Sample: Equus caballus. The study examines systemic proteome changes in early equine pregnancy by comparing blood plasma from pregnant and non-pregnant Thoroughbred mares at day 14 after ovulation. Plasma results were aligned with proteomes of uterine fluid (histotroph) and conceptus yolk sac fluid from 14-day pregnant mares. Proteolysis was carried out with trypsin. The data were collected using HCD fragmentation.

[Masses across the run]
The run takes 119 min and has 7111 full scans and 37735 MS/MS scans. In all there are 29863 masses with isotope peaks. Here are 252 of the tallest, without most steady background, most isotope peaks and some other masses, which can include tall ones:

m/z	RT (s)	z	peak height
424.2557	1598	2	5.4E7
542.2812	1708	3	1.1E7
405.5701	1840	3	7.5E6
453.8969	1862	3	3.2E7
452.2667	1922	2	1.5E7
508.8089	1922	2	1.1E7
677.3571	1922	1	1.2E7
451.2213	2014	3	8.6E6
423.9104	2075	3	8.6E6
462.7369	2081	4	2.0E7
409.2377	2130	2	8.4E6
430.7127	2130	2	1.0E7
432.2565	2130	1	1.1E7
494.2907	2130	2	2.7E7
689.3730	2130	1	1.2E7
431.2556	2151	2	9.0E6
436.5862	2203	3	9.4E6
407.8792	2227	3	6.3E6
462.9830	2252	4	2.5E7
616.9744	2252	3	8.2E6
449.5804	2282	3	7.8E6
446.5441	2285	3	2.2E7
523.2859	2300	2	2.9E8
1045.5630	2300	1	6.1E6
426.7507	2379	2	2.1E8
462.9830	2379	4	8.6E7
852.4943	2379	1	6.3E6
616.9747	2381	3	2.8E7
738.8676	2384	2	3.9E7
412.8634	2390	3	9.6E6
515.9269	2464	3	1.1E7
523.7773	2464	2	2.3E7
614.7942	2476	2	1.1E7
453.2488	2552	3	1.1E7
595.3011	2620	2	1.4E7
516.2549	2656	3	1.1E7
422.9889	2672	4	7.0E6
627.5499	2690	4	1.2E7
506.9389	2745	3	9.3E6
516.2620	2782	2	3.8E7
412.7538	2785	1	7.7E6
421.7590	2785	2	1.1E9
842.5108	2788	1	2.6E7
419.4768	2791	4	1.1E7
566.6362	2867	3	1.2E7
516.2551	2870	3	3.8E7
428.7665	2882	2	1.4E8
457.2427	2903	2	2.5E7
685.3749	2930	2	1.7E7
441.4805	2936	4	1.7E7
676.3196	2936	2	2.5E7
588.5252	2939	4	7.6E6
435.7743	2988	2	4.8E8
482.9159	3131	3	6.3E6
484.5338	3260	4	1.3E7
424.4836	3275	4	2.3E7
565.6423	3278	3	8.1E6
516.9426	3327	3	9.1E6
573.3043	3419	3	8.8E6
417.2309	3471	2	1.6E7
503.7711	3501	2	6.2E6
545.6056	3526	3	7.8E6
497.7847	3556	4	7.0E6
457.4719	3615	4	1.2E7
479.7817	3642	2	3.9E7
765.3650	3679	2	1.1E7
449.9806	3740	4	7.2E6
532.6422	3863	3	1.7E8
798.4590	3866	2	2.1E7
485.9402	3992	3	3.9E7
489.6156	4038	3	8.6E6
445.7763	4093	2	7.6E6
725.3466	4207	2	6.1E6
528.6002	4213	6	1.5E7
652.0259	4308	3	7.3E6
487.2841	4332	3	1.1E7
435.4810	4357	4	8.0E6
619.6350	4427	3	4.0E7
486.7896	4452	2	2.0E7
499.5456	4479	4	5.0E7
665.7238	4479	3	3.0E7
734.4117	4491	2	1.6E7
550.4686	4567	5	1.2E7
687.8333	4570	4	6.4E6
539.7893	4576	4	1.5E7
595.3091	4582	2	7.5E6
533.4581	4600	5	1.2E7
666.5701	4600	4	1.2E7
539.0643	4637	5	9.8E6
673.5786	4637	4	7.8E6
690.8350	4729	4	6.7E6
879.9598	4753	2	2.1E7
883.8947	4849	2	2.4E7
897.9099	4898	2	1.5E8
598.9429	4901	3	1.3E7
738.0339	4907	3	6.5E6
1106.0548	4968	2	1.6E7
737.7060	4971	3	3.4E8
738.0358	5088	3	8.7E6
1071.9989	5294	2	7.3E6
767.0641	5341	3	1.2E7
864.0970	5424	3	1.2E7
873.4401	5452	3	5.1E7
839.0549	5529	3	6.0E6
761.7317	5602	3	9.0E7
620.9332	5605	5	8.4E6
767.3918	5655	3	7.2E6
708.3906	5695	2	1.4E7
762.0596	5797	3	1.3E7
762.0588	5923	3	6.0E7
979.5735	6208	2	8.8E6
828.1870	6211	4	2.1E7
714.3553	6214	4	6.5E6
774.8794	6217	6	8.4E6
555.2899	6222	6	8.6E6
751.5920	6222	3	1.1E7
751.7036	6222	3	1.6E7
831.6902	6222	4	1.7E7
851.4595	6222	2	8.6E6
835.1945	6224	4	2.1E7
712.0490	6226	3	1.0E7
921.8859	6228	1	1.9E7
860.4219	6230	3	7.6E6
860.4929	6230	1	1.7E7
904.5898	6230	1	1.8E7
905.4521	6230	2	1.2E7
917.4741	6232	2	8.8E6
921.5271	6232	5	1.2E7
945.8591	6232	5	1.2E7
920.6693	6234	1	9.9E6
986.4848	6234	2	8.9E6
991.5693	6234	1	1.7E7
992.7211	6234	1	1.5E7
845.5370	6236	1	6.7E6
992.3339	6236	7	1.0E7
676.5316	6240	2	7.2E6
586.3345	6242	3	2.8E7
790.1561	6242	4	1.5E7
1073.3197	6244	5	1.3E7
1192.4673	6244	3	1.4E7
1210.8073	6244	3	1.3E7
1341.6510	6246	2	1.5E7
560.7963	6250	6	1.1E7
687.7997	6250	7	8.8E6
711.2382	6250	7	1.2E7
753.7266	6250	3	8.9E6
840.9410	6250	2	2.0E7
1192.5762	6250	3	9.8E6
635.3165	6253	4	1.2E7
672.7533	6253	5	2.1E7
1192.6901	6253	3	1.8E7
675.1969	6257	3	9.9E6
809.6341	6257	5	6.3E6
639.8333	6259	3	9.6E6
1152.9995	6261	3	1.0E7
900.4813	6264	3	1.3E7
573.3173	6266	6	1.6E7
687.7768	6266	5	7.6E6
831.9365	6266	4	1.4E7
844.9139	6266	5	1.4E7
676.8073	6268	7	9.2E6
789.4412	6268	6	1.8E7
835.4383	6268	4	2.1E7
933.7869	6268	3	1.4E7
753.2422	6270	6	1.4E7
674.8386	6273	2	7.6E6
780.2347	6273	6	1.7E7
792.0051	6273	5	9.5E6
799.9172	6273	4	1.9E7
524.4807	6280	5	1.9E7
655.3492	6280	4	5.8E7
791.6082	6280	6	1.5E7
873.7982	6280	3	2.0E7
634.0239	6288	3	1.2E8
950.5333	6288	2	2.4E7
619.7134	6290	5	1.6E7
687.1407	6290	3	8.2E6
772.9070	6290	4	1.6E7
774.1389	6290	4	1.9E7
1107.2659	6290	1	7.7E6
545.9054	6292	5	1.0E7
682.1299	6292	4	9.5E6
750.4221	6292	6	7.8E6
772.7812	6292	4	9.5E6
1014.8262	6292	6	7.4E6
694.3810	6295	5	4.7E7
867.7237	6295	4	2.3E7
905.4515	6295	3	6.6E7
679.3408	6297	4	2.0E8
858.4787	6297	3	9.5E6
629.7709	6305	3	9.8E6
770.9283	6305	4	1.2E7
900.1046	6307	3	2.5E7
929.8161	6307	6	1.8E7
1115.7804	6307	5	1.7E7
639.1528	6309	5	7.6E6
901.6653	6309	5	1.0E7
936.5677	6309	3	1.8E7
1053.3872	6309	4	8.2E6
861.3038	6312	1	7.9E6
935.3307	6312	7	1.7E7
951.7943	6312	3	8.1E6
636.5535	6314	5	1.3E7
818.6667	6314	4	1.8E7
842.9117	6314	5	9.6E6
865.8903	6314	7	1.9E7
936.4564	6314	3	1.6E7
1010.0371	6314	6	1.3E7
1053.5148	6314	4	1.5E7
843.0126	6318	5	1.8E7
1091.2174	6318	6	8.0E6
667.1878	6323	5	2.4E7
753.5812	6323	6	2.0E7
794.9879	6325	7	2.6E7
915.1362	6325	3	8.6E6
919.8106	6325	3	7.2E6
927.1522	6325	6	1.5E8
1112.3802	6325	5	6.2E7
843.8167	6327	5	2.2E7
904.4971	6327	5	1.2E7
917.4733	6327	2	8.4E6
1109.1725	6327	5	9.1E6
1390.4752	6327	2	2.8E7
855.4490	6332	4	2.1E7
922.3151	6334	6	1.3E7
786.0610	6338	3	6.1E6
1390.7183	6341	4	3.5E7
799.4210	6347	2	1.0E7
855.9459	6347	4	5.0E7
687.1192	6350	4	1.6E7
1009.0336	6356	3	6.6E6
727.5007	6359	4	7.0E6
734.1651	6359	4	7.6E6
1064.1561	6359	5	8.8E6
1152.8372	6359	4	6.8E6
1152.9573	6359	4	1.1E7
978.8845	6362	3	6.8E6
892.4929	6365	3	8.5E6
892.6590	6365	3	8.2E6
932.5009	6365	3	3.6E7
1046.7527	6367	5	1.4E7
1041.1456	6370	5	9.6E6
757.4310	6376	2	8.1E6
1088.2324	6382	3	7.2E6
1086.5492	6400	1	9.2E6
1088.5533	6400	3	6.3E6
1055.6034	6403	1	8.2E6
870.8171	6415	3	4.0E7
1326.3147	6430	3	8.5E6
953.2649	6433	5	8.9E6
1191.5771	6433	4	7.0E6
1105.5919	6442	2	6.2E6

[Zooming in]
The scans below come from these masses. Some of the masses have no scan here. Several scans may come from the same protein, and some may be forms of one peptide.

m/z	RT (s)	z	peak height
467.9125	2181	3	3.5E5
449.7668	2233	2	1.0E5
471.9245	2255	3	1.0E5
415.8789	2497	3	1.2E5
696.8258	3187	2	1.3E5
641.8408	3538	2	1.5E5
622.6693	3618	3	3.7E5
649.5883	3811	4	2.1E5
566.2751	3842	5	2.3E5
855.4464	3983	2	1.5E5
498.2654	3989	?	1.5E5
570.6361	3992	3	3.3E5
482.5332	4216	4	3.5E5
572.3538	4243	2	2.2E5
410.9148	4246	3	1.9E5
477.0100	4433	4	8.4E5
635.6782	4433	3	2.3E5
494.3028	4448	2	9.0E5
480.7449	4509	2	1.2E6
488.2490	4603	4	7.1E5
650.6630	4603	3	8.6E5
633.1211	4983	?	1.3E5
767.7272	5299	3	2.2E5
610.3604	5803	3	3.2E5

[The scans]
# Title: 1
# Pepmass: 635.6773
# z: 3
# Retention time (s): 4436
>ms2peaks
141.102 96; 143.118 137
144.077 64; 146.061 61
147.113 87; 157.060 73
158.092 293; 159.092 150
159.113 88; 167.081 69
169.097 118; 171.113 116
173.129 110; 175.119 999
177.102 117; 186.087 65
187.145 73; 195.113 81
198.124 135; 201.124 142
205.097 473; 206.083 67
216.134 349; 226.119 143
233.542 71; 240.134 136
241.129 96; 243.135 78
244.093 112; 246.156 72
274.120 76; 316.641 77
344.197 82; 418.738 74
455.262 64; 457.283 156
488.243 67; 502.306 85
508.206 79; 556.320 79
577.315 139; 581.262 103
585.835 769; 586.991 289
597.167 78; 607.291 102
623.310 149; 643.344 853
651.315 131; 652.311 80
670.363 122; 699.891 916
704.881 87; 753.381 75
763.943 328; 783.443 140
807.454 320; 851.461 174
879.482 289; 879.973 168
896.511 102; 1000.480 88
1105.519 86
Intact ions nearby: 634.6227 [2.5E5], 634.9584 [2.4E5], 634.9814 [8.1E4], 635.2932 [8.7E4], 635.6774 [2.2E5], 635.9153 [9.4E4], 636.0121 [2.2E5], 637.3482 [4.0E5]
Fragment matches: 158.092 y(1)-NH3+ | 175.119 y(1)+ | 177.102 a(2)+ | 198.124 internal-SK-H2O | 205.097 b(2)+ | 216.134 internal-SK | 243.135 internal-EL | 244.093 internal-DQ | 274.120 b(3)-H2O+ | 344.197 y(5)++ | 457.283 y(7)++ | 556.320 y(4)-NH3+ | 577.315 y(9)-NH3++ | 585.835 y(9)++ | 643.344 y(10)++ | 670.363 y(5)-NH3+ | 699.891 y(11)++ | 763.943 y(12)++ | 783.443 y(6)-NH3+ | 807.454 y(13)++ | 879.482 y(15)++
Ranked matches: {"FGSSKIDQELINRIER": "almost certain, 99%"}
Source protein: Tryptophan--tRNA ligase, cytoplasmic (WARS1, A0A9L0R368)

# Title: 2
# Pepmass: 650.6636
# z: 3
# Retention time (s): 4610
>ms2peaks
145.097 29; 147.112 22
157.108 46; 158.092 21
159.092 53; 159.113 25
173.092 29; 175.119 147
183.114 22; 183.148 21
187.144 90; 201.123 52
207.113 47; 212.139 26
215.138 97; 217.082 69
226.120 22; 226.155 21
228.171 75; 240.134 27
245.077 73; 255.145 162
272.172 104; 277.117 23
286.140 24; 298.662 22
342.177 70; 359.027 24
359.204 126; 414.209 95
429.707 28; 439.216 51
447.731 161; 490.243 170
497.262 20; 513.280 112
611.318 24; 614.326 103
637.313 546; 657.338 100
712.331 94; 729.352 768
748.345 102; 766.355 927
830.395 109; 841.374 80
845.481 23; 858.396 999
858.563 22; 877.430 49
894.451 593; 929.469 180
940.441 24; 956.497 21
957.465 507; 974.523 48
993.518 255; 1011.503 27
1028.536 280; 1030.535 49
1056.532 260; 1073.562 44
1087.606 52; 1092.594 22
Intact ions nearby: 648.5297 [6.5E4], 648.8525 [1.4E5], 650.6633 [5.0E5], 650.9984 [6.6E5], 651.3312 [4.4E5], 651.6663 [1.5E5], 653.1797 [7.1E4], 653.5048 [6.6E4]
Fragment matches: 157.108 y(1)-H2O+ | 158.092 y(1)-NH3+ | 175.119 y(1)+ | 183.114 internal-VT-H2O | 201.123 internal-VT | 217.082 internal-TD | 228.171 internal-VK | 245.077 internal-DE | 255.145 y(2)-NH3+ | 272.172 y(2)+ | 277.117 internal-EF | 298.662 b(5)-H2O++ | 342.177 y(3)-NH3+ | 359.204 y(3)+ | 414.209 b(3)+ | 439.216 y(7)-NH3++ | 447.731 y(7)++ | 490.243 y(4)+ | 497.262 y(8)++ | 513.280 b(4)+ | 611.318 y(10)++ | 614.326 b(5)+ | 637.313 y(5)+ | 657.338 b(11)++ | 712.331 b(6)-NH3+ | 729.352 b(6)+ | 748.345 y(6)-H2O+ | 766.355 y(6)+ | 830.395 a(7)+ | 841.374 b(7)-NH3+ | 858.396 b(7)+ | 877.430 y(7)-NH3+ | 894.451 y(7)+ | 929.469 a(8)+ | 940.441 b(8)-NH3+ | 957.465 b(8)+ | 993.518 y(8)+ | 1028.536 a(9)+ | 1056.532 b(9)+ | 1092.594 y(9)+
Ranked matches: {"RQEVTDEVVKEFMSPR": "almost certain, 99%"}
Source protein: Tryptophan--tRNA ligase, cytoplasmic (WARS1, A0A9L0R368)

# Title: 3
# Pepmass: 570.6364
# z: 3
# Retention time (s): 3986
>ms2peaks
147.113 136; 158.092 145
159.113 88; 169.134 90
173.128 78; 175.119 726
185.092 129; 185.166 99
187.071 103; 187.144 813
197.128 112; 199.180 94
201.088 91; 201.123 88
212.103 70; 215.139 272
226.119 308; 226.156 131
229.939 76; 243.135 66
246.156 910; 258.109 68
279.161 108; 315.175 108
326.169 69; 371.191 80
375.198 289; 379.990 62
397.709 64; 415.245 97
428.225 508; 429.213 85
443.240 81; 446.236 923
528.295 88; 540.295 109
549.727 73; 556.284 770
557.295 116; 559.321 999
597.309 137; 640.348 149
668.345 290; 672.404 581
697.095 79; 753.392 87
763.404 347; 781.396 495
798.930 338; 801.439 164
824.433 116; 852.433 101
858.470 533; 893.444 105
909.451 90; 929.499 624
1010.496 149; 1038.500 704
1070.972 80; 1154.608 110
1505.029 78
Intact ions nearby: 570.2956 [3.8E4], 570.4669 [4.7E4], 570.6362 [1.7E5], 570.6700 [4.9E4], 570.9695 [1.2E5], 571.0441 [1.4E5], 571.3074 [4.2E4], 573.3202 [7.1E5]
Fragment matches: 158.092 y(1)-NH3+ | 175.119 y(1)+ | 185.092 b(2)+ | 187.071 internal-GE | 201.088 internal-AE | 215.139 internal-EL-CO | 226.119 internal-QP | 243.135 internal-EL | 246.156 y(2)+ | 258.109 internal-AGE | 315.175 internal-ASR | 371.191 internal-AGEL | 375.198 y(3)+ | 428.225 b(4)+ | 429.213 y(4)-NH3+ | 443.240 internal-ASRQ | 446.236 y(4)+ | 556.284 b(5)+ | 559.321 y(5)+ | 668.345 b(13)++ | 672.404 y(6)+ | 763.404 y(14)++ | 781.396 b(7)+ | 798.930 y(15)++ | 801.439 y(7)+ | 824.433 a(8)+ | 852.433 b(8)+ | 858.470 y(8)+ | 909.451 b(9)+ | 929.499 y(9)+ | 1010.496 a(10)+ | 1038.500 b(10)+ | 1154.608 y(11)+
Ranked matches: {"[Acetyl]-AASRQPQAGELLAEAR": "almost certain, 99%"}
Source protein: Galactokinase 1 (GALK1, F7DHW2)

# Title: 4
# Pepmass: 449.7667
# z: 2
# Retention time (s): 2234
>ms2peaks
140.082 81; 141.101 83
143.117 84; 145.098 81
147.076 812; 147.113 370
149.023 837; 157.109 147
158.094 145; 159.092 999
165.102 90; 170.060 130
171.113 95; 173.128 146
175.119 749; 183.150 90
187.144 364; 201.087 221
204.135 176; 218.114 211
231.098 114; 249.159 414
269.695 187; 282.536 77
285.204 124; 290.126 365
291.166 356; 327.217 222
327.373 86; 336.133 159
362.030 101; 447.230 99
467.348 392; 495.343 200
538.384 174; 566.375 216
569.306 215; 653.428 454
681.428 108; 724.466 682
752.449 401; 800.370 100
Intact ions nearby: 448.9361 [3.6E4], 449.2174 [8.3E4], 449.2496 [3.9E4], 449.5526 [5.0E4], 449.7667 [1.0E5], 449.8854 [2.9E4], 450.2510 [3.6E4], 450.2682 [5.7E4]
Fragment matches: 147.076 y(1)+ | 159.092 Imm-W | 201.087 y(2)-NH3+ | 218.114 y(2)+ | 285.204 b(2)+ | 467.348 a(4)+ | 495.343 b(4)+ | 653.428 a(5)+ | 681.428 b(5)+ | 724.466 a(6)+ | 752.449 b(6)+
Ranked matches: {"RKPIWAQ": "highly likely, 90%"}
Source protein: Enoyl-CoA hydratase domain-containing protein 3, mitochondrial (ECHDC3, A0A5F5PHP4)

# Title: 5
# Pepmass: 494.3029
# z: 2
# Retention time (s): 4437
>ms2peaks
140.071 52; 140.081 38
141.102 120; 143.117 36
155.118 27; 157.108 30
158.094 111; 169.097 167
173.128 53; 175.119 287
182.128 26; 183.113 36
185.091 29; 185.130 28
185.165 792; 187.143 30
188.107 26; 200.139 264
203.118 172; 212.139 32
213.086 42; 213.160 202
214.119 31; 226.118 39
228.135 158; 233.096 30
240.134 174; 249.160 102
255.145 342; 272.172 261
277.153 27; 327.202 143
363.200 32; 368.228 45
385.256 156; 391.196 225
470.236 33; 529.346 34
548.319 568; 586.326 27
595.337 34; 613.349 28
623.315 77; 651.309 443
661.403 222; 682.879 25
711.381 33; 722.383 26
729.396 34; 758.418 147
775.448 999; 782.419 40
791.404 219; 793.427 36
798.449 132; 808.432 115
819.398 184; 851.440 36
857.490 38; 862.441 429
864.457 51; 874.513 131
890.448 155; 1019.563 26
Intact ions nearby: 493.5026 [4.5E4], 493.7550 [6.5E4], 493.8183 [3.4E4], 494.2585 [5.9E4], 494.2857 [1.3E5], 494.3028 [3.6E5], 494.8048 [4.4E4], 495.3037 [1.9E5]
Fragment matches: 157.108 y(1)-H2O+ | 158.094 y(1)-NH3+ | 175.119 y(1)+ | 185.165 a(2)+ | 200.139 internal-NL-CO | 213.160 b(2)+ | 214.119 internal-VN | 228.135 internal-NL | 249.160 internal-LY-CO | 255.145 y(2)-NH3+ | 272.172 y(2)+ | 277.153 internal-LY | 327.202 b(3)+ | 368.228 y(3)-NH3+ | 385.256 y(3)+ | 391.196 internal-NLY | 548.319 y(4)+ | 586.326 b(5)-NH3+ | 661.403 y(5)+ | 758.418 y(6)-NH3+ | 775.448 y(6)+ | 857.490 y(7)-NH3+ | 874.513 y(7)+
Ranked matches: {"LVNLYLPR": "almost certain, 99%"}
Source protein: Serpin domain-containing protein (LOC100051301, F6WFZ5)

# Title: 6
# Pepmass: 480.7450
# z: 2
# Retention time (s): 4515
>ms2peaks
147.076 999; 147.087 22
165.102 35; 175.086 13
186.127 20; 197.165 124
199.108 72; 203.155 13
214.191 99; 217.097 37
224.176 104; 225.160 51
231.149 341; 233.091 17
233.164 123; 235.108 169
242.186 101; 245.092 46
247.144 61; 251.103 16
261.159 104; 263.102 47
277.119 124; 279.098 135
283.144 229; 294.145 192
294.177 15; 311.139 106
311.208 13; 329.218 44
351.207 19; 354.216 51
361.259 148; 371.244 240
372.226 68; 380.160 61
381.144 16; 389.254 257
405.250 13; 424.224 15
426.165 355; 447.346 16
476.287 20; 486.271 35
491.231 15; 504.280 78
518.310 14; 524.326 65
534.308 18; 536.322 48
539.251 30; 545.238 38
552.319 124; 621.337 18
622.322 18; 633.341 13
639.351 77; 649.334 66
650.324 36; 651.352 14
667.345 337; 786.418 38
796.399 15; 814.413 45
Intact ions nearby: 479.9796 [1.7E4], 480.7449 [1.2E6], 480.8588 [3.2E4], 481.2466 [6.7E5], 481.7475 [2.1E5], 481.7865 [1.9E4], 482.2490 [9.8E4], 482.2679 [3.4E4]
Fragment matches: 147.076 y(1)+ | 214.191 a(2)+ | 224.176 b(2)-H2O+ | 225.160 b(2)-NH3+ | 233.164 internal-LF-CO | 235.108 internal-DF-CO | 242.186 b(2)+ | 251.103 internal-YD-CO | 261.159 internal-LF | 263.102 internal-DF | 277.119 y(2)-NH3+ | 279.098 internal-YD | 283.144 internal-FY-CO | 294.145 y(2)+ | 311.139 internal-FY | 361.259 a(3)+ | 371.244 b(3)-H2O+ | 372.226 b(3)-NH3+ | 389.254 b(3)+ | 424.224 internal-LFY | 426.165 internal-FYD | 524.326 a(4)+ | 534.308 b(4)-H2O+ | 539.251 internal-LFYD | 552.319 b(4)+ | 639.351 a(5)+ | 649.334 b(5)-H2O+ | 650.324 b(5)-NH3+ | 667.345 b(5)+ | 786.418 a(6)+ | 796.399 b(6)-H2O+ | 814.413 b(6)+
Ranked matches: {"KLFYDFQ": "highly likely, 95%"}
Source protein: Tryptophan--tRNA ligase, cytoplasmic (WARS1, A0A9L0R368)

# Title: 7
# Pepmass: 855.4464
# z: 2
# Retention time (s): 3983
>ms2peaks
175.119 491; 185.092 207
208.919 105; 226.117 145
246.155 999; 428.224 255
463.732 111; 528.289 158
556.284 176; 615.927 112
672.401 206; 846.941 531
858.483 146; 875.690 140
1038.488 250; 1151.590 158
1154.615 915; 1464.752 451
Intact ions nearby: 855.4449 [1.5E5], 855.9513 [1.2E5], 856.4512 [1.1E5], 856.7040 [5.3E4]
Same neutral mass as scan 3, at another charge and at about the same time. Shared peaks include that scan's b(4)+, b(5)+, b(10)+, y(1)+, y(2)+, y(6)+, y(8)+ and y(11)+.
Fragment matches: 175.119 y(1)+ | 185.092 b(2)+ | 226.117 internal-QP | 246.155 y(2)+ | 428.224 b(4)+ | 528.289 a(5)+ | 556.284 b(5)+ | 672.401 y(6)+ | 846.941 precursor-NH3++ | 858.483 y(8)+ | 1038.488 b(10)+ | 1151.590 b(11)+ | 1154.615 y(11)+ | 1464.752 b(14)+
Ranked matches: {"[Acetyl]-AASRQPQAGELLAEAR": "almost certain, 99%"}
Source protein: Galactokinase 1 (GALK1, F7DHW2)

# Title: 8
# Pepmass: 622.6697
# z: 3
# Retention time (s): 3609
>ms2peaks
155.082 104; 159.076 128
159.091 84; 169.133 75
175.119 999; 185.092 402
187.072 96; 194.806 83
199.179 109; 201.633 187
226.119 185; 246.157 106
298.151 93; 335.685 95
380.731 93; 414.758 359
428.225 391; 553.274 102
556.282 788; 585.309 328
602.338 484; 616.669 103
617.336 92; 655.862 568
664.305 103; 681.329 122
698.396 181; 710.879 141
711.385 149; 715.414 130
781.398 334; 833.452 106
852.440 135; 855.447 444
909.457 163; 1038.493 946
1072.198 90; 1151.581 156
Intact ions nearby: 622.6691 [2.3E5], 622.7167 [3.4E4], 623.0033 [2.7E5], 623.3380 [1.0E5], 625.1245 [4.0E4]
Compared with scan 3, this peptide measures about 156.10 Da heavier. Shared peaks include scan 3's b(2)+, b(4)+, b(5)+, b(7)+, b(8)+, b(9)+, b(10)+ and y(1)+. Moved by the same mass: scan 3's y(4)+ to 602.338 (y(5)+ here), y(5)+ to 715.414 (y(6)+ here).
Fragment matches: 159.076 internal-AS | 175.119 y(1)+ | 185.092 b(2)+ | 187.072 internal-GE | 201.633 y(3)++ | 226.119 internal-QP | 414.758 y(7)++ | 428.225 b(4)+ | 556.282 b(5)+ | 585.309 y(5)-NH3+ | 602.338 y(5)+ | 616.669 precursor-H2O+++ | 655.862 y(12)++ | 698.396 y(6)-NH3+ | 710.879 y(13)-H2O++ | 711.385 y(13)-NH3++ | 715.414 y(6)+ | 781.398 b(7)+ | 852.440 b(8)+ | 909.457 b(9)+ | 1038.493 b(10)+ | 1151.581 b(11)+
Ranked matches: {"[Acetyl]-AASRQPQAGELLAEARR": "almost certain, 99%"}
Source protein: Galactokinase 1 (GALK1, F7DHW2)

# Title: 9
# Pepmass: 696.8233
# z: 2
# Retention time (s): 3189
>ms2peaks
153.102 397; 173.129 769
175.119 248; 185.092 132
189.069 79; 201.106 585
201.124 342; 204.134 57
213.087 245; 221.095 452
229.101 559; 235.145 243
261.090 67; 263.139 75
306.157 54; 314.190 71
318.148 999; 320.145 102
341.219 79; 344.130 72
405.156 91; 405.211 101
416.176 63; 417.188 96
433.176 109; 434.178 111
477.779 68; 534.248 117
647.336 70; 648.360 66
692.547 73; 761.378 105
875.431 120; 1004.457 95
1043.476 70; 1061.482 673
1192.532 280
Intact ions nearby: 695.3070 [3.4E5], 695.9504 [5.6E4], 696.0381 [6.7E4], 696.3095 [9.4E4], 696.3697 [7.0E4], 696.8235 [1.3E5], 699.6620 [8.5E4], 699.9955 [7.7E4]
Fragment matches: 173.129 a(2)+ | 175.119 y(1)+ | 201.124 b(2)+ | 405.211 y(3)+ | 534.248 y(4)+ | 647.336 y(5)+ | 761.378 y(6)+ | 875.431 y(7)+ | 1004.457 y(8)+ | 1043.476 y(9)-H2O+ | 1061.482 y(9)+ | 1192.532 y(10)+
Ranked matches: {"SLMGENNLETER": "almost certain, 99%"}
Source protein: Glucosaminyl (N-acetyl) transferase 1 (GCNT1, F7BT86)

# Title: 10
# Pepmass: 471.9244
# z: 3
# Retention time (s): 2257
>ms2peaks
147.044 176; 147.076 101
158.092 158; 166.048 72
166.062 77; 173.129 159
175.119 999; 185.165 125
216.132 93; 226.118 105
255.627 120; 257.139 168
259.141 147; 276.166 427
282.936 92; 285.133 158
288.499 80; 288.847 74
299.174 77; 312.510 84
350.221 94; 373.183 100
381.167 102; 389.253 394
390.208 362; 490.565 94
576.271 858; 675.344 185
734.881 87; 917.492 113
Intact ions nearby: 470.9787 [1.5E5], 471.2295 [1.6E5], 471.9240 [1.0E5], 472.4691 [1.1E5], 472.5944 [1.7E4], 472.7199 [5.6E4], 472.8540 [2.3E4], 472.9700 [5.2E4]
Fragment matches: 158.092 y(1)-NH3+ | 175.119 y(1)+ | 185.165 a(2)+ | 257.139 internal-HF-CO | 259.141 y(2)-NH3+ | 276.166 y(2)+ | 285.133 internal-HF | 350.221 b(3)+ | 373.183 y(3)-NH3+ | 390.208 y(3)+ | 576.271 y(5)+ | 675.344 y(6)+ | 917.492 y(8)+
Ranked matches: {"VLHFNKVADNTR": "almost certain, 99%"}
Source protein: Serpin domain-containing protein (LOC100051301, F6WFZ5)

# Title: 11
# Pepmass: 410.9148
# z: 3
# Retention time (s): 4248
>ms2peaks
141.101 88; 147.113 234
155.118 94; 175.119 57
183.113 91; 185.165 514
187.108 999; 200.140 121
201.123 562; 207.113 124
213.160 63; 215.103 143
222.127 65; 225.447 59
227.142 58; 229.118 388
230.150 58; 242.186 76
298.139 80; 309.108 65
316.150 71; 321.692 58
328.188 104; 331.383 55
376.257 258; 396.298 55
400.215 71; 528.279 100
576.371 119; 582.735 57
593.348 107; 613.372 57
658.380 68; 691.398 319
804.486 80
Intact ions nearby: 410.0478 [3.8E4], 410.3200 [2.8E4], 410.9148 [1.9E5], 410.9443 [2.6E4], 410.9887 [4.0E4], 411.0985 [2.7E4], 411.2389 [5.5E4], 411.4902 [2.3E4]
Fragment matches: 147.113 y(1)+ | 185.165 a(2)+ | 213.160 b(2)+ | 230.150 y(2)-H2O+ | 298.139 internal-LDS-H2O | 316.150 internal-LDS | 328.188 b(3)+ | 376.257 y(3)+ | 576.371 y(5)+ | 691.398 y(6)+ | 804.486 y(7)+
Ranked matches: {"VLDVLDSIKTK": "almost certain, 99%"}
Source protein: Carbonic anhydrase (CA2, F6YS25)

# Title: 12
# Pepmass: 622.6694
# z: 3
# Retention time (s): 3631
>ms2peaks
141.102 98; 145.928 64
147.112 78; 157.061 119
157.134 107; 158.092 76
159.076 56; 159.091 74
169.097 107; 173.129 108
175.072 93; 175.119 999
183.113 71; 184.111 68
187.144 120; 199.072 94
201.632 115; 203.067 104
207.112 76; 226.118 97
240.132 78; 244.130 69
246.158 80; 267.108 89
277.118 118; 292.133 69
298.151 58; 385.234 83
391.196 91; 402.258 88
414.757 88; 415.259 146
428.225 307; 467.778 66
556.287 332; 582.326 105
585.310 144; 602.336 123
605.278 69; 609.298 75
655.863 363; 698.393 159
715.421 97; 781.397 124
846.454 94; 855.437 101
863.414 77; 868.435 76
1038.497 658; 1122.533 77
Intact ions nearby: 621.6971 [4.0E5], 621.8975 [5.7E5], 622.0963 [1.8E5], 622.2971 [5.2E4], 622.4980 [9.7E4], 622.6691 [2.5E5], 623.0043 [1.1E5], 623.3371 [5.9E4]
Same precursor as scan 8 and at about the same time. Recurring here: that scan's b(7)+, b(10)+, y(1)+, y(3)++, y(5)+, y(6)+, y(7)++ and y(12)++.
Fragment matches: 158.092 y(1)-NH3+ | 159.076 internal-AS | 175.119 y(1)+ | 201.632 y(3)++ | 226.118 internal-QP | 244.130 a(3)+ | 385.234 y(3)-NH3+ | 402.258 y(3)+ | 414.757 y(7)++ | 428.225 b(4)+ | 556.287 b(5)+ | 585.310 y(5)-NH3+ | 602.336 y(5)+ | 655.863 y(12)++ | 698.393 y(6)-NH3+ | 715.421 y(6)+ | 781.397 b(7)+ | 846.454 b(16)++ | 1038.497 b(10)+
Ranked matches: {"[Acetyl]-AASRQPQAGELLAEARR": "almost certain, 99%"}
Source protein: Galactokinase 1 (GALK1, F7DHW2)

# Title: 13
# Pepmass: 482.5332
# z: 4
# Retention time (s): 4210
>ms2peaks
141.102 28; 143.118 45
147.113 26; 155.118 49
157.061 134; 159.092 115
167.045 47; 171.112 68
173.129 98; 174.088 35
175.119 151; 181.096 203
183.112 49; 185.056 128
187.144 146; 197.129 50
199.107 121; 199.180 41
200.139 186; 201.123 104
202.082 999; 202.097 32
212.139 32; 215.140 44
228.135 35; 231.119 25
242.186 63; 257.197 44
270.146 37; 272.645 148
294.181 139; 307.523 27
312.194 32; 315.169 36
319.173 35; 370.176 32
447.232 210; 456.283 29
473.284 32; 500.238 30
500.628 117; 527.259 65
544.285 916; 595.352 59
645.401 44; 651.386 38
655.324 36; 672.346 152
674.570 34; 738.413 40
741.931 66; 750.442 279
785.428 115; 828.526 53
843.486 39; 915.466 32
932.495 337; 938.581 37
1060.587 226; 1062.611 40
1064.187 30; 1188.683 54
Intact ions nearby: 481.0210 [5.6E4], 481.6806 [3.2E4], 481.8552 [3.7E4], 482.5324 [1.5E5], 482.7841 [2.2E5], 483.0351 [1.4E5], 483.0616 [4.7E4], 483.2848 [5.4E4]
Fragment matches: 171.112 internal-PT-CO | 173.129 a(2)+ | 174.088 internal-SN-CO | 175.119 y(1)+ | 181.096 internal-PT-H2O | 183.112 b(2)-H2O+ | 187.144 internal-TI-CO | 197.129 internal-TI-H2O | 199.107 internal-PT | 200.139 internal-NI-CO | 201.123 b(2)+ | 202.082 internal-SN | 215.140 internal-TI | 228.135 internal-NI | 242.186 internal-IK | 257.197 internal-KK | 272.645 y(5)++ | 294.181 internal-IPT-H2O | 312.194 internal-IPT | 315.169 b(3)+ | 447.232 y(4)+ | 500.628 y(13)+++ | 527.259 y(5)-NH3+ | 544.285 y(5)+ | 651.386 y(11)++ | 655.324 y(6)-NH3+ | 672.346 y(6)+ | 741.931 y(13)-NH3++ | 750.442 y(13)++ | 785.428 y(7)+ | 915.466 y(8)-NH3+ | 932.495 y(8)+ | 1060.587 y(9)+ | 1188.683 y(10)+
Ranked matches: {"ISNIPTIKKFLQPGSQR": "almost certain, 99%"}
Source protein: Glutathione S-transferase (LOC100069318, A0A9L0RCJ2)

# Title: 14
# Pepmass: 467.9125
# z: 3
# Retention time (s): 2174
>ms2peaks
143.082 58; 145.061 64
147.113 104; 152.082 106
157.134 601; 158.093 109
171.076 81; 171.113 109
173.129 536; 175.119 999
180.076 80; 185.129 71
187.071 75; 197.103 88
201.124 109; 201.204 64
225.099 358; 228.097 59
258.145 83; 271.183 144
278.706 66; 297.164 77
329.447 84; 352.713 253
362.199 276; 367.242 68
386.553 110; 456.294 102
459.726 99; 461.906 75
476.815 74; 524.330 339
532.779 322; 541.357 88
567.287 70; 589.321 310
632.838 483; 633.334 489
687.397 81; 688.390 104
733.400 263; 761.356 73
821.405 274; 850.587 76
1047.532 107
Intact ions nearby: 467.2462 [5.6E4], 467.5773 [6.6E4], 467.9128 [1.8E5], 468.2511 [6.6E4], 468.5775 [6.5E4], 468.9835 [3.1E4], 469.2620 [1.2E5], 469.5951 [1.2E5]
Fragment matches: 145.061 internal-GS | 158.093 y(1)-NH3+ | 171.113 internal-LG | 173.129 internal-SL-CO | 175.119 y(1)+ | 197.103 a(2)+ | 201.124 internal-SL | 225.099 b(2)+ | 258.145 internal-SLG | 271.183 y(4)++ | 352.713 y(5)++ | 461.906 precursor-H2O+++ | 524.330 y(4)-NH3+ | 532.779 y(9)++ | 541.357 y(4)+ | 589.321 y(10)++ | 632.838 y(11)++ | 687.397 y(5)-NH3+ | 1047.532 y(9)-NH3+
Ranked matches: {"HSLGSSEYPLRR": "almost certain, 99%"}
Source protein: Galactokinase 1 (GALK1, F7DHW2)

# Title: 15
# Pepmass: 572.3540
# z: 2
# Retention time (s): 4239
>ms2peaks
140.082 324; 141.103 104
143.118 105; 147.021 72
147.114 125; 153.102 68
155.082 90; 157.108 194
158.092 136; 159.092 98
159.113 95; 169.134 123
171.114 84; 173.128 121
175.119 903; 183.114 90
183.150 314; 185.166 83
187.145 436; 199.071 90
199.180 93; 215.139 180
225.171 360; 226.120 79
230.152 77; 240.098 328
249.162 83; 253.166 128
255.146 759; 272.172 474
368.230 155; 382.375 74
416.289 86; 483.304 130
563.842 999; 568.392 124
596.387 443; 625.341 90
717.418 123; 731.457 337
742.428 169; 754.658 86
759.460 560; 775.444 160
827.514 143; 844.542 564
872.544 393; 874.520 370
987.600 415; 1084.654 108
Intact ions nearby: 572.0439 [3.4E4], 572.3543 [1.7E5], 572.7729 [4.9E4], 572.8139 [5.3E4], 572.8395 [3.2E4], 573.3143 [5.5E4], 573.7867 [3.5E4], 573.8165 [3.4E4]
Compared with scan 5, the neutral mass is about 156.10 Da heavier. Shared peaks include that scan's y(1)+, y(2)+, y(6)+ and y(7)+. Moved by the same mass: that scan's b(3)+ to 483.304 (b(4)+ here).
Fragment matches: 157.108 y(1)-H2O+ | 158.092 y(1)-NH3+ | 175.119 y(1)+ | 253.166 b(2)-NH3+ | 255.146 y(2)-NH3+ | 272.172 y(2)+ | 368.230 y(3)-NH3+ | 483.304 b(4)+ | 563.842 precursor-NH3++ | 568.392 a(5)+ | 596.387 b(5)+ | 731.457 a(6)+ | 742.428 b(6)-NH3+ | 759.460 b(6)+ | 775.444 y(6)+ | 844.542 a(7)+ | 872.544 b(7)+ | 874.520 y(7)+ | 987.600 y(8)+
Ranked matches: {"RLVNLYLPR": "almost certain, 99%"}
Source protein: Serpin domain-containing protein (LOC100051301, F6WFZ5)

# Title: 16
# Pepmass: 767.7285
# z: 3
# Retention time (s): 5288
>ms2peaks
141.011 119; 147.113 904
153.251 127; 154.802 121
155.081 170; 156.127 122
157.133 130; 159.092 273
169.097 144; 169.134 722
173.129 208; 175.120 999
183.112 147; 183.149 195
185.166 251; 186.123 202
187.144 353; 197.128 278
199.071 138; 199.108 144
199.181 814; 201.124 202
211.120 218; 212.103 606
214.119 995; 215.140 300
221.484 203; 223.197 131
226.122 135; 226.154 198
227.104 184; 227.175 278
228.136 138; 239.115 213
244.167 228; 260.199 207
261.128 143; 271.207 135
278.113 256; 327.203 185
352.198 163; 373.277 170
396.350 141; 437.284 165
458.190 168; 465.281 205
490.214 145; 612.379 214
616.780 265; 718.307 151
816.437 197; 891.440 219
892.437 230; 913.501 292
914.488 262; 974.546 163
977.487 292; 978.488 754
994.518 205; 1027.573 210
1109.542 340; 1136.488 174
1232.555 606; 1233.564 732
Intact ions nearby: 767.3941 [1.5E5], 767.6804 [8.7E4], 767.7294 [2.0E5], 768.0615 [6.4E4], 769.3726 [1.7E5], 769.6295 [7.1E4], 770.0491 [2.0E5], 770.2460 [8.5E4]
Fragment matches: no ion series assigned
Ranked matches: no peptide assigned

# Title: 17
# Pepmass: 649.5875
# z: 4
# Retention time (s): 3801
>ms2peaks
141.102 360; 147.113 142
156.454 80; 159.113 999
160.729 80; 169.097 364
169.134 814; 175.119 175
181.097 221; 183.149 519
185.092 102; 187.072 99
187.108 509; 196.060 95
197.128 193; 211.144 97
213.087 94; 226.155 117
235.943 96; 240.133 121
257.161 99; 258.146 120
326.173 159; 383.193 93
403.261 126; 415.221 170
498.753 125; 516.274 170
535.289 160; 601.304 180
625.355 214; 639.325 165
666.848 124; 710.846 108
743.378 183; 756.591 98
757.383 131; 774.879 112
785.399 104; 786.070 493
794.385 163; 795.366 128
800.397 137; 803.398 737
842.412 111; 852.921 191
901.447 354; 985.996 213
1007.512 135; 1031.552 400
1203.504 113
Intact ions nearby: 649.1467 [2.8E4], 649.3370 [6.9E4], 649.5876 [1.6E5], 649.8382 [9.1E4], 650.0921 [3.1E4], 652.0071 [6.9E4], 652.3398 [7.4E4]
Fragment matches: 147.113 y(1)+ | 159.113 a(2)+ | 169.097 b(2)-H2O+ | 169.134 internal-PV-CO | 183.149 internal-PI-CO | 185.092 internal-DP-CO | 187.072 internal-GE | 187.108 b(2)+ | 197.128 internal-PV | 211.144 internal-PI | 213.087 internal-DP | 226.155 internal-PK | 257.161 y(2)-H2O+ | 258.146 y(2)-NH3+ | 326.173 internal-IDP | 383.193 internal-PVGE | 403.261 y(3)+ | 415.221 b(4)+ | 516.274 y(10)++ | 601.304 y(18)+++ | 625.355 b(6)+ | 666.848 y(13)++ | 774.879 y(15)++ | 794.385 y(16)-H2O++ | 803.398 y(16)++ | 852.921 y(17)++ | 901.447 y(18)++ | 1031.552 y(10)+
Ranked matches: {"SVIDPIPAPVGESSVDGGPKSSDKQK via the M+1 peak": "highly likely, 90%"}
Source protein: non-specific serine/threonine protein kinase (PAK2, F6W0E0)

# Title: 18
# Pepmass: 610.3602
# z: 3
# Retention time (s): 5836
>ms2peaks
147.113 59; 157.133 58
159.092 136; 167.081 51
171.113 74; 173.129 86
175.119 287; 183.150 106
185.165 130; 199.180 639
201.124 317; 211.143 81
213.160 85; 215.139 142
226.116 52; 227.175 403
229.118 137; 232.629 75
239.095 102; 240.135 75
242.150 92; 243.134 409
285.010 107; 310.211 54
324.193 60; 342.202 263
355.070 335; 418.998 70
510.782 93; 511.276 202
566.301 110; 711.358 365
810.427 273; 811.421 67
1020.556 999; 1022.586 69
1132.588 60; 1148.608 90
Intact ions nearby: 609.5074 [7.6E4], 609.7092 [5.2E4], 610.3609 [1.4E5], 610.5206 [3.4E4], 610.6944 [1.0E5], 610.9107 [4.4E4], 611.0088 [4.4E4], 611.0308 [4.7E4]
Fragment matches: 171.113 internal-VA | 175.119 y(1)+ | 183.150 internal-PL-CO | 185.165 internal-VL-CO | 199.180 a(2)+ | 201.124 internal-EV-CO | 211.143 internal-PL | 213.160 internal-VL | 215.139 internal-IE-CO | 227.175 b(2)+ | 229.118 internal-EV | 242.150 internal-LQ | 243.134 internal-IE | 310.211 internal-PLV | 324.193 internal-IEV-H2O | 342.202 internal-IEV | 510.782 y(9)++ | 511.276 y(4)+ | 566.301 y(10)-NH3++ | 711.358 y(6)+ | 810.427 y(7)+ | 1020.556 y(9)+ | 1148.608 y(10)+
Ranked matches: {"ILIEVLQPLVAEHQAR": "highly likely, 90%"}
Source protein: Tryptophan--tRNA ligase, cytoplasmic (WARS1, A0A9L0R368)

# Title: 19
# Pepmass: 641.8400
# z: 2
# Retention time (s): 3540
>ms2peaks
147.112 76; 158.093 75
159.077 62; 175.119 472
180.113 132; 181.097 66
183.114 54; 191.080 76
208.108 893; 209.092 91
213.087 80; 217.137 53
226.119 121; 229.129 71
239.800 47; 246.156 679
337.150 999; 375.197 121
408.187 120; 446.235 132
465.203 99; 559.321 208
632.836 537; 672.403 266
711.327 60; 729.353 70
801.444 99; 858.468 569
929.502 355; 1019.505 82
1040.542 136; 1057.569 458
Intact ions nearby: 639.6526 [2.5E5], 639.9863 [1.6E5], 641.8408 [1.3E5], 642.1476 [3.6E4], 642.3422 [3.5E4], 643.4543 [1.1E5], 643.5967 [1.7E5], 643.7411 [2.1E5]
Compared with scan 7, this peptide measures about 427.21 Da lighter. The peaks in common include scan 7's y(1)+, y(2)+, y(6)+ and y(8)+.
Fragment matches: 158.093 y(1)-NH3+ | 175.119 y(1)+ | 208.108 b(2)-H2O+ | 209.092 b(2)-NH3+ | 226.119 b(2)+ | 229.129 y(2)-NH3+ | 246.156 y(2)+ | 337.150 b(3)-NH3+ | 375.197 y(3)+ | 408.187 b(4)-NH3+ | 446.235 y(4)+ | 559.321 y(5)+ | 632.836 precursor-H2O++ | 672.403 y(6)+ | 801.444 y(7)+ | 858.468 y(8)+ | 929.502 y(9)+ | 1040.542 y(10)-NH3+ | 1057.569 y(10)+
Ranked matches: {"QPQAGELLAEAR": "almost certain, 99%"}
Source protein: Galactokinase 1 (GALK1, F7DHW2)

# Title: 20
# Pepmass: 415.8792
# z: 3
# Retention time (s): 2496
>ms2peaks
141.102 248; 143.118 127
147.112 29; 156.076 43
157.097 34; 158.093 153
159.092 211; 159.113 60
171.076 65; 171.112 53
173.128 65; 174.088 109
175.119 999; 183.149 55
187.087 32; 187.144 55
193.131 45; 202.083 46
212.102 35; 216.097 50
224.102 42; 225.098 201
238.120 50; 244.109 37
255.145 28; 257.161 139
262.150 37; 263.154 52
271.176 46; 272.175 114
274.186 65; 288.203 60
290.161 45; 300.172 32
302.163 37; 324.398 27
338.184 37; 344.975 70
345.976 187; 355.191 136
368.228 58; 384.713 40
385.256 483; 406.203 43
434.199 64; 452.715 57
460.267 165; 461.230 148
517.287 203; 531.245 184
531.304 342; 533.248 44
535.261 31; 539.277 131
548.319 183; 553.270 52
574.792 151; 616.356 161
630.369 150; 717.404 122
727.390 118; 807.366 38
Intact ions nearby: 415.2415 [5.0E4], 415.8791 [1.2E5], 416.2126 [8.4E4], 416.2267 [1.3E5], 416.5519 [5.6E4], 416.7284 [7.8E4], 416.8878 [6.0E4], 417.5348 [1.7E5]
Against scan 14, the neutral mass is about 156.10 Da lighter. The peaks in common include scan 14's b(2)+ and y(1)+. Shifted by that mass, divided by the ion's charge: scan 14's y(4)+ to 385.256 (y(3)+ here), y(4)++ to 193.131 (y(3)++ here).
Fragment matches: 158.093 y(1)-NH3+ | 175.119 y(1)+ | 193.131 y(3)++ | 225.098 b(2)+ | 271.176 y(2)-NH3+ | 288.203 y(2)+ | 338.184 b(3)+ | 368.228 y(3)-NH3+ | 385.256 y(3)+ | 548.319 y(4)+
Ranked matches: {"HSLGSSEYPLR": "almost certain, 99%"}
Source protein: Galactokinase 1 (GALK1, F7DHW2)

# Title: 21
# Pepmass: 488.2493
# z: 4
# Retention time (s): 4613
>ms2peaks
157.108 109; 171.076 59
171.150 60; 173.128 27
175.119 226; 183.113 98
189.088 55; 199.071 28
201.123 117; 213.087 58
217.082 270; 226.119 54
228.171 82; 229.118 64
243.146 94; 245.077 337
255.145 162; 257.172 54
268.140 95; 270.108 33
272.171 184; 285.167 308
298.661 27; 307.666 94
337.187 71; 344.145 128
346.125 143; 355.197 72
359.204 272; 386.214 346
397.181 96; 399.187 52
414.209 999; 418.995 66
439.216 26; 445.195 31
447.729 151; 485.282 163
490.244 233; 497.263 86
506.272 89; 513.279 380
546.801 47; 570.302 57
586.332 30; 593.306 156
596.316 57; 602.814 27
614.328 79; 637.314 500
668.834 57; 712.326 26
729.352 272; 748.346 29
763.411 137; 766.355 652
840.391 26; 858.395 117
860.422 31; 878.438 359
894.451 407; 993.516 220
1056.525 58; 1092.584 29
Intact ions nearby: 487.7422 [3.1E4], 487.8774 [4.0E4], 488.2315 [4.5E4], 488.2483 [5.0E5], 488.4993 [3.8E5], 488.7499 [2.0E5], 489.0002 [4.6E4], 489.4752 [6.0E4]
Same neutral mass as scan 2, at another charge and at about the same time. Shared peaks include that scan's y(4)+, y(5)+, y(6)+, y(7)+, y(7)++, y(8)+, y(8)++ and y(9)+.
Fragment matches: 157.108 y(1)-H2O+ | 173.128 internal-VT-CO | 175.119 y(1)+ | 183.113 internal-VT-H2O | 189.088 internal-TD-CO | 199.071 internal-TD-H2O | 201.123 internal-VT | 217.082 internal-TD | 228.171 internal-VK | 229.118 internal-EV | 245.077 internal-DE | 255.145 y(2)-NH3+ | 257.172 a(2)+ | 268.140 b(2)-NH3+ | 272.171 y(2)+ | 285.167 b(2)+ | 298.661 b(5)-H2O++ | 307.666 b(5)++ | 344.145 internal-DEV | 346.125 internal-TDE | 359.204 y(3)+ | 386.214 a(3)+ | 397.181 b(3)-NH3+ | 414.209 b(3)+ | 439.216 y(7)-NH3++ | 445.195 internal-EVTD | 447.729 y(7)++ | 485.282 a(4)+ | 490.244 y(4)+ | 497.263 y(8)++ | 513.279 b(4)+ | 546.801 y(9)++ | 586.332 a(5)+ | 596.316 b(5)-H2O+ | 614.328 b(5)+ | 637.314 y(5)+ | 668.834 y(11)++ | 712.326 b(6)-NH3+ | 729.352 b(6)+ | 748.346 y(6)-H2O+ | 766.355 y(6)+ | 840.391 b(7)-H2O+ | 858.395 b(7)+ | 894.451 y(7)+ | 993.516 y(8)+ | 1056.525 b(9)+ | 1092.584 y(9)+
Ranked matches: {"RQEVTDEVVKEFMSPR": "almost certain, 99%"}
Source protein: Tryptophan--tRNA ligase, cytoplasmic (WARS1, A0A9L0R368)

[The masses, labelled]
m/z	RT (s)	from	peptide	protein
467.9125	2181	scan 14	HSLGSSEYPLRR	GALK1
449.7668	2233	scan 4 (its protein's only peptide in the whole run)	RKPIWAQ	ECHDC3 (rests on one peptide)
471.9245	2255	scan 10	VLHFNKVADNTR	Serpin domain-containing protein (F6WFZ5)
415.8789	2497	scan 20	HSLGSSEYPLR	GALK1
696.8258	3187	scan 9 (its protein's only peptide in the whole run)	SLMGENNLETER	GCNT1 (rests on one peptide)
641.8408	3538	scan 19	QPQAGELLAEAR	GALK1
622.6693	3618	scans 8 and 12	[Acetyl]-AASRQPQAGELLAEARR	GALK1
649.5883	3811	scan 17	SVIDPIPAPVGESSVDGGPKSSDKQK via the M+1 peak	PAK2
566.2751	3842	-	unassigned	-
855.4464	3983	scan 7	[Acetyl]-AASRQPQAGELLAEAR	GALK1
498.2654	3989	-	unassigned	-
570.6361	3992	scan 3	[Acetyl]-AASRQPQAGELLAEAR	GALK1
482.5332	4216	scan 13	ISNIPTIKKFLQPGSQR	Glutathione S-transferase (A0A9L0RCJ2)
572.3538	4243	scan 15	RLVNLYLPR	Serpin domain-containing protein (F6WFZ5)
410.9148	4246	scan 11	VLDVLDSIKTK	CA2
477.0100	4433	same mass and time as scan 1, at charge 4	FGSSKIDQELINRIER	WARS1
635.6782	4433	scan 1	FGSSKIDQELINRIER	WARS1
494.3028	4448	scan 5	LVNLYLPR	Serpin domain-containing protein (F6WFZ5)
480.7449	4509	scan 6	KLFYDFQ	WARS1
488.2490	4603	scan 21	RQEVTDEVVKEFMSPR	WARS1
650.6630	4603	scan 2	RQEVTDEVVKEFMSPR	WARS1
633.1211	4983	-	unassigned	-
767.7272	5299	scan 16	unassigned	-
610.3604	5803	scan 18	ILIEVLQPLVAEHQAR	WARS1

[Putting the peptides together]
- Scans 1, 2, 6, 18 and 21: 4 peptides of Tryptophan--tRNA ligase, cytoplasmic (WARS1, A0A9L0R368). These scans cover residues 102-117 and 428-466 of its 466 residues.
- Scans 3, 7, 8, 12, 14, 19 and 20: 5 peptides of Galactokinase 1 (GALK1, F7DHW2). These scans cover residues 2-18 and 229-240 of its 455 residues.
- Scans 5, 10 and 15: 3 peptides of Serpin domain-containing protein (LOC100051301, F6WFZ5). These scans cover residues 56-67 and 277-285 of its 389 residues.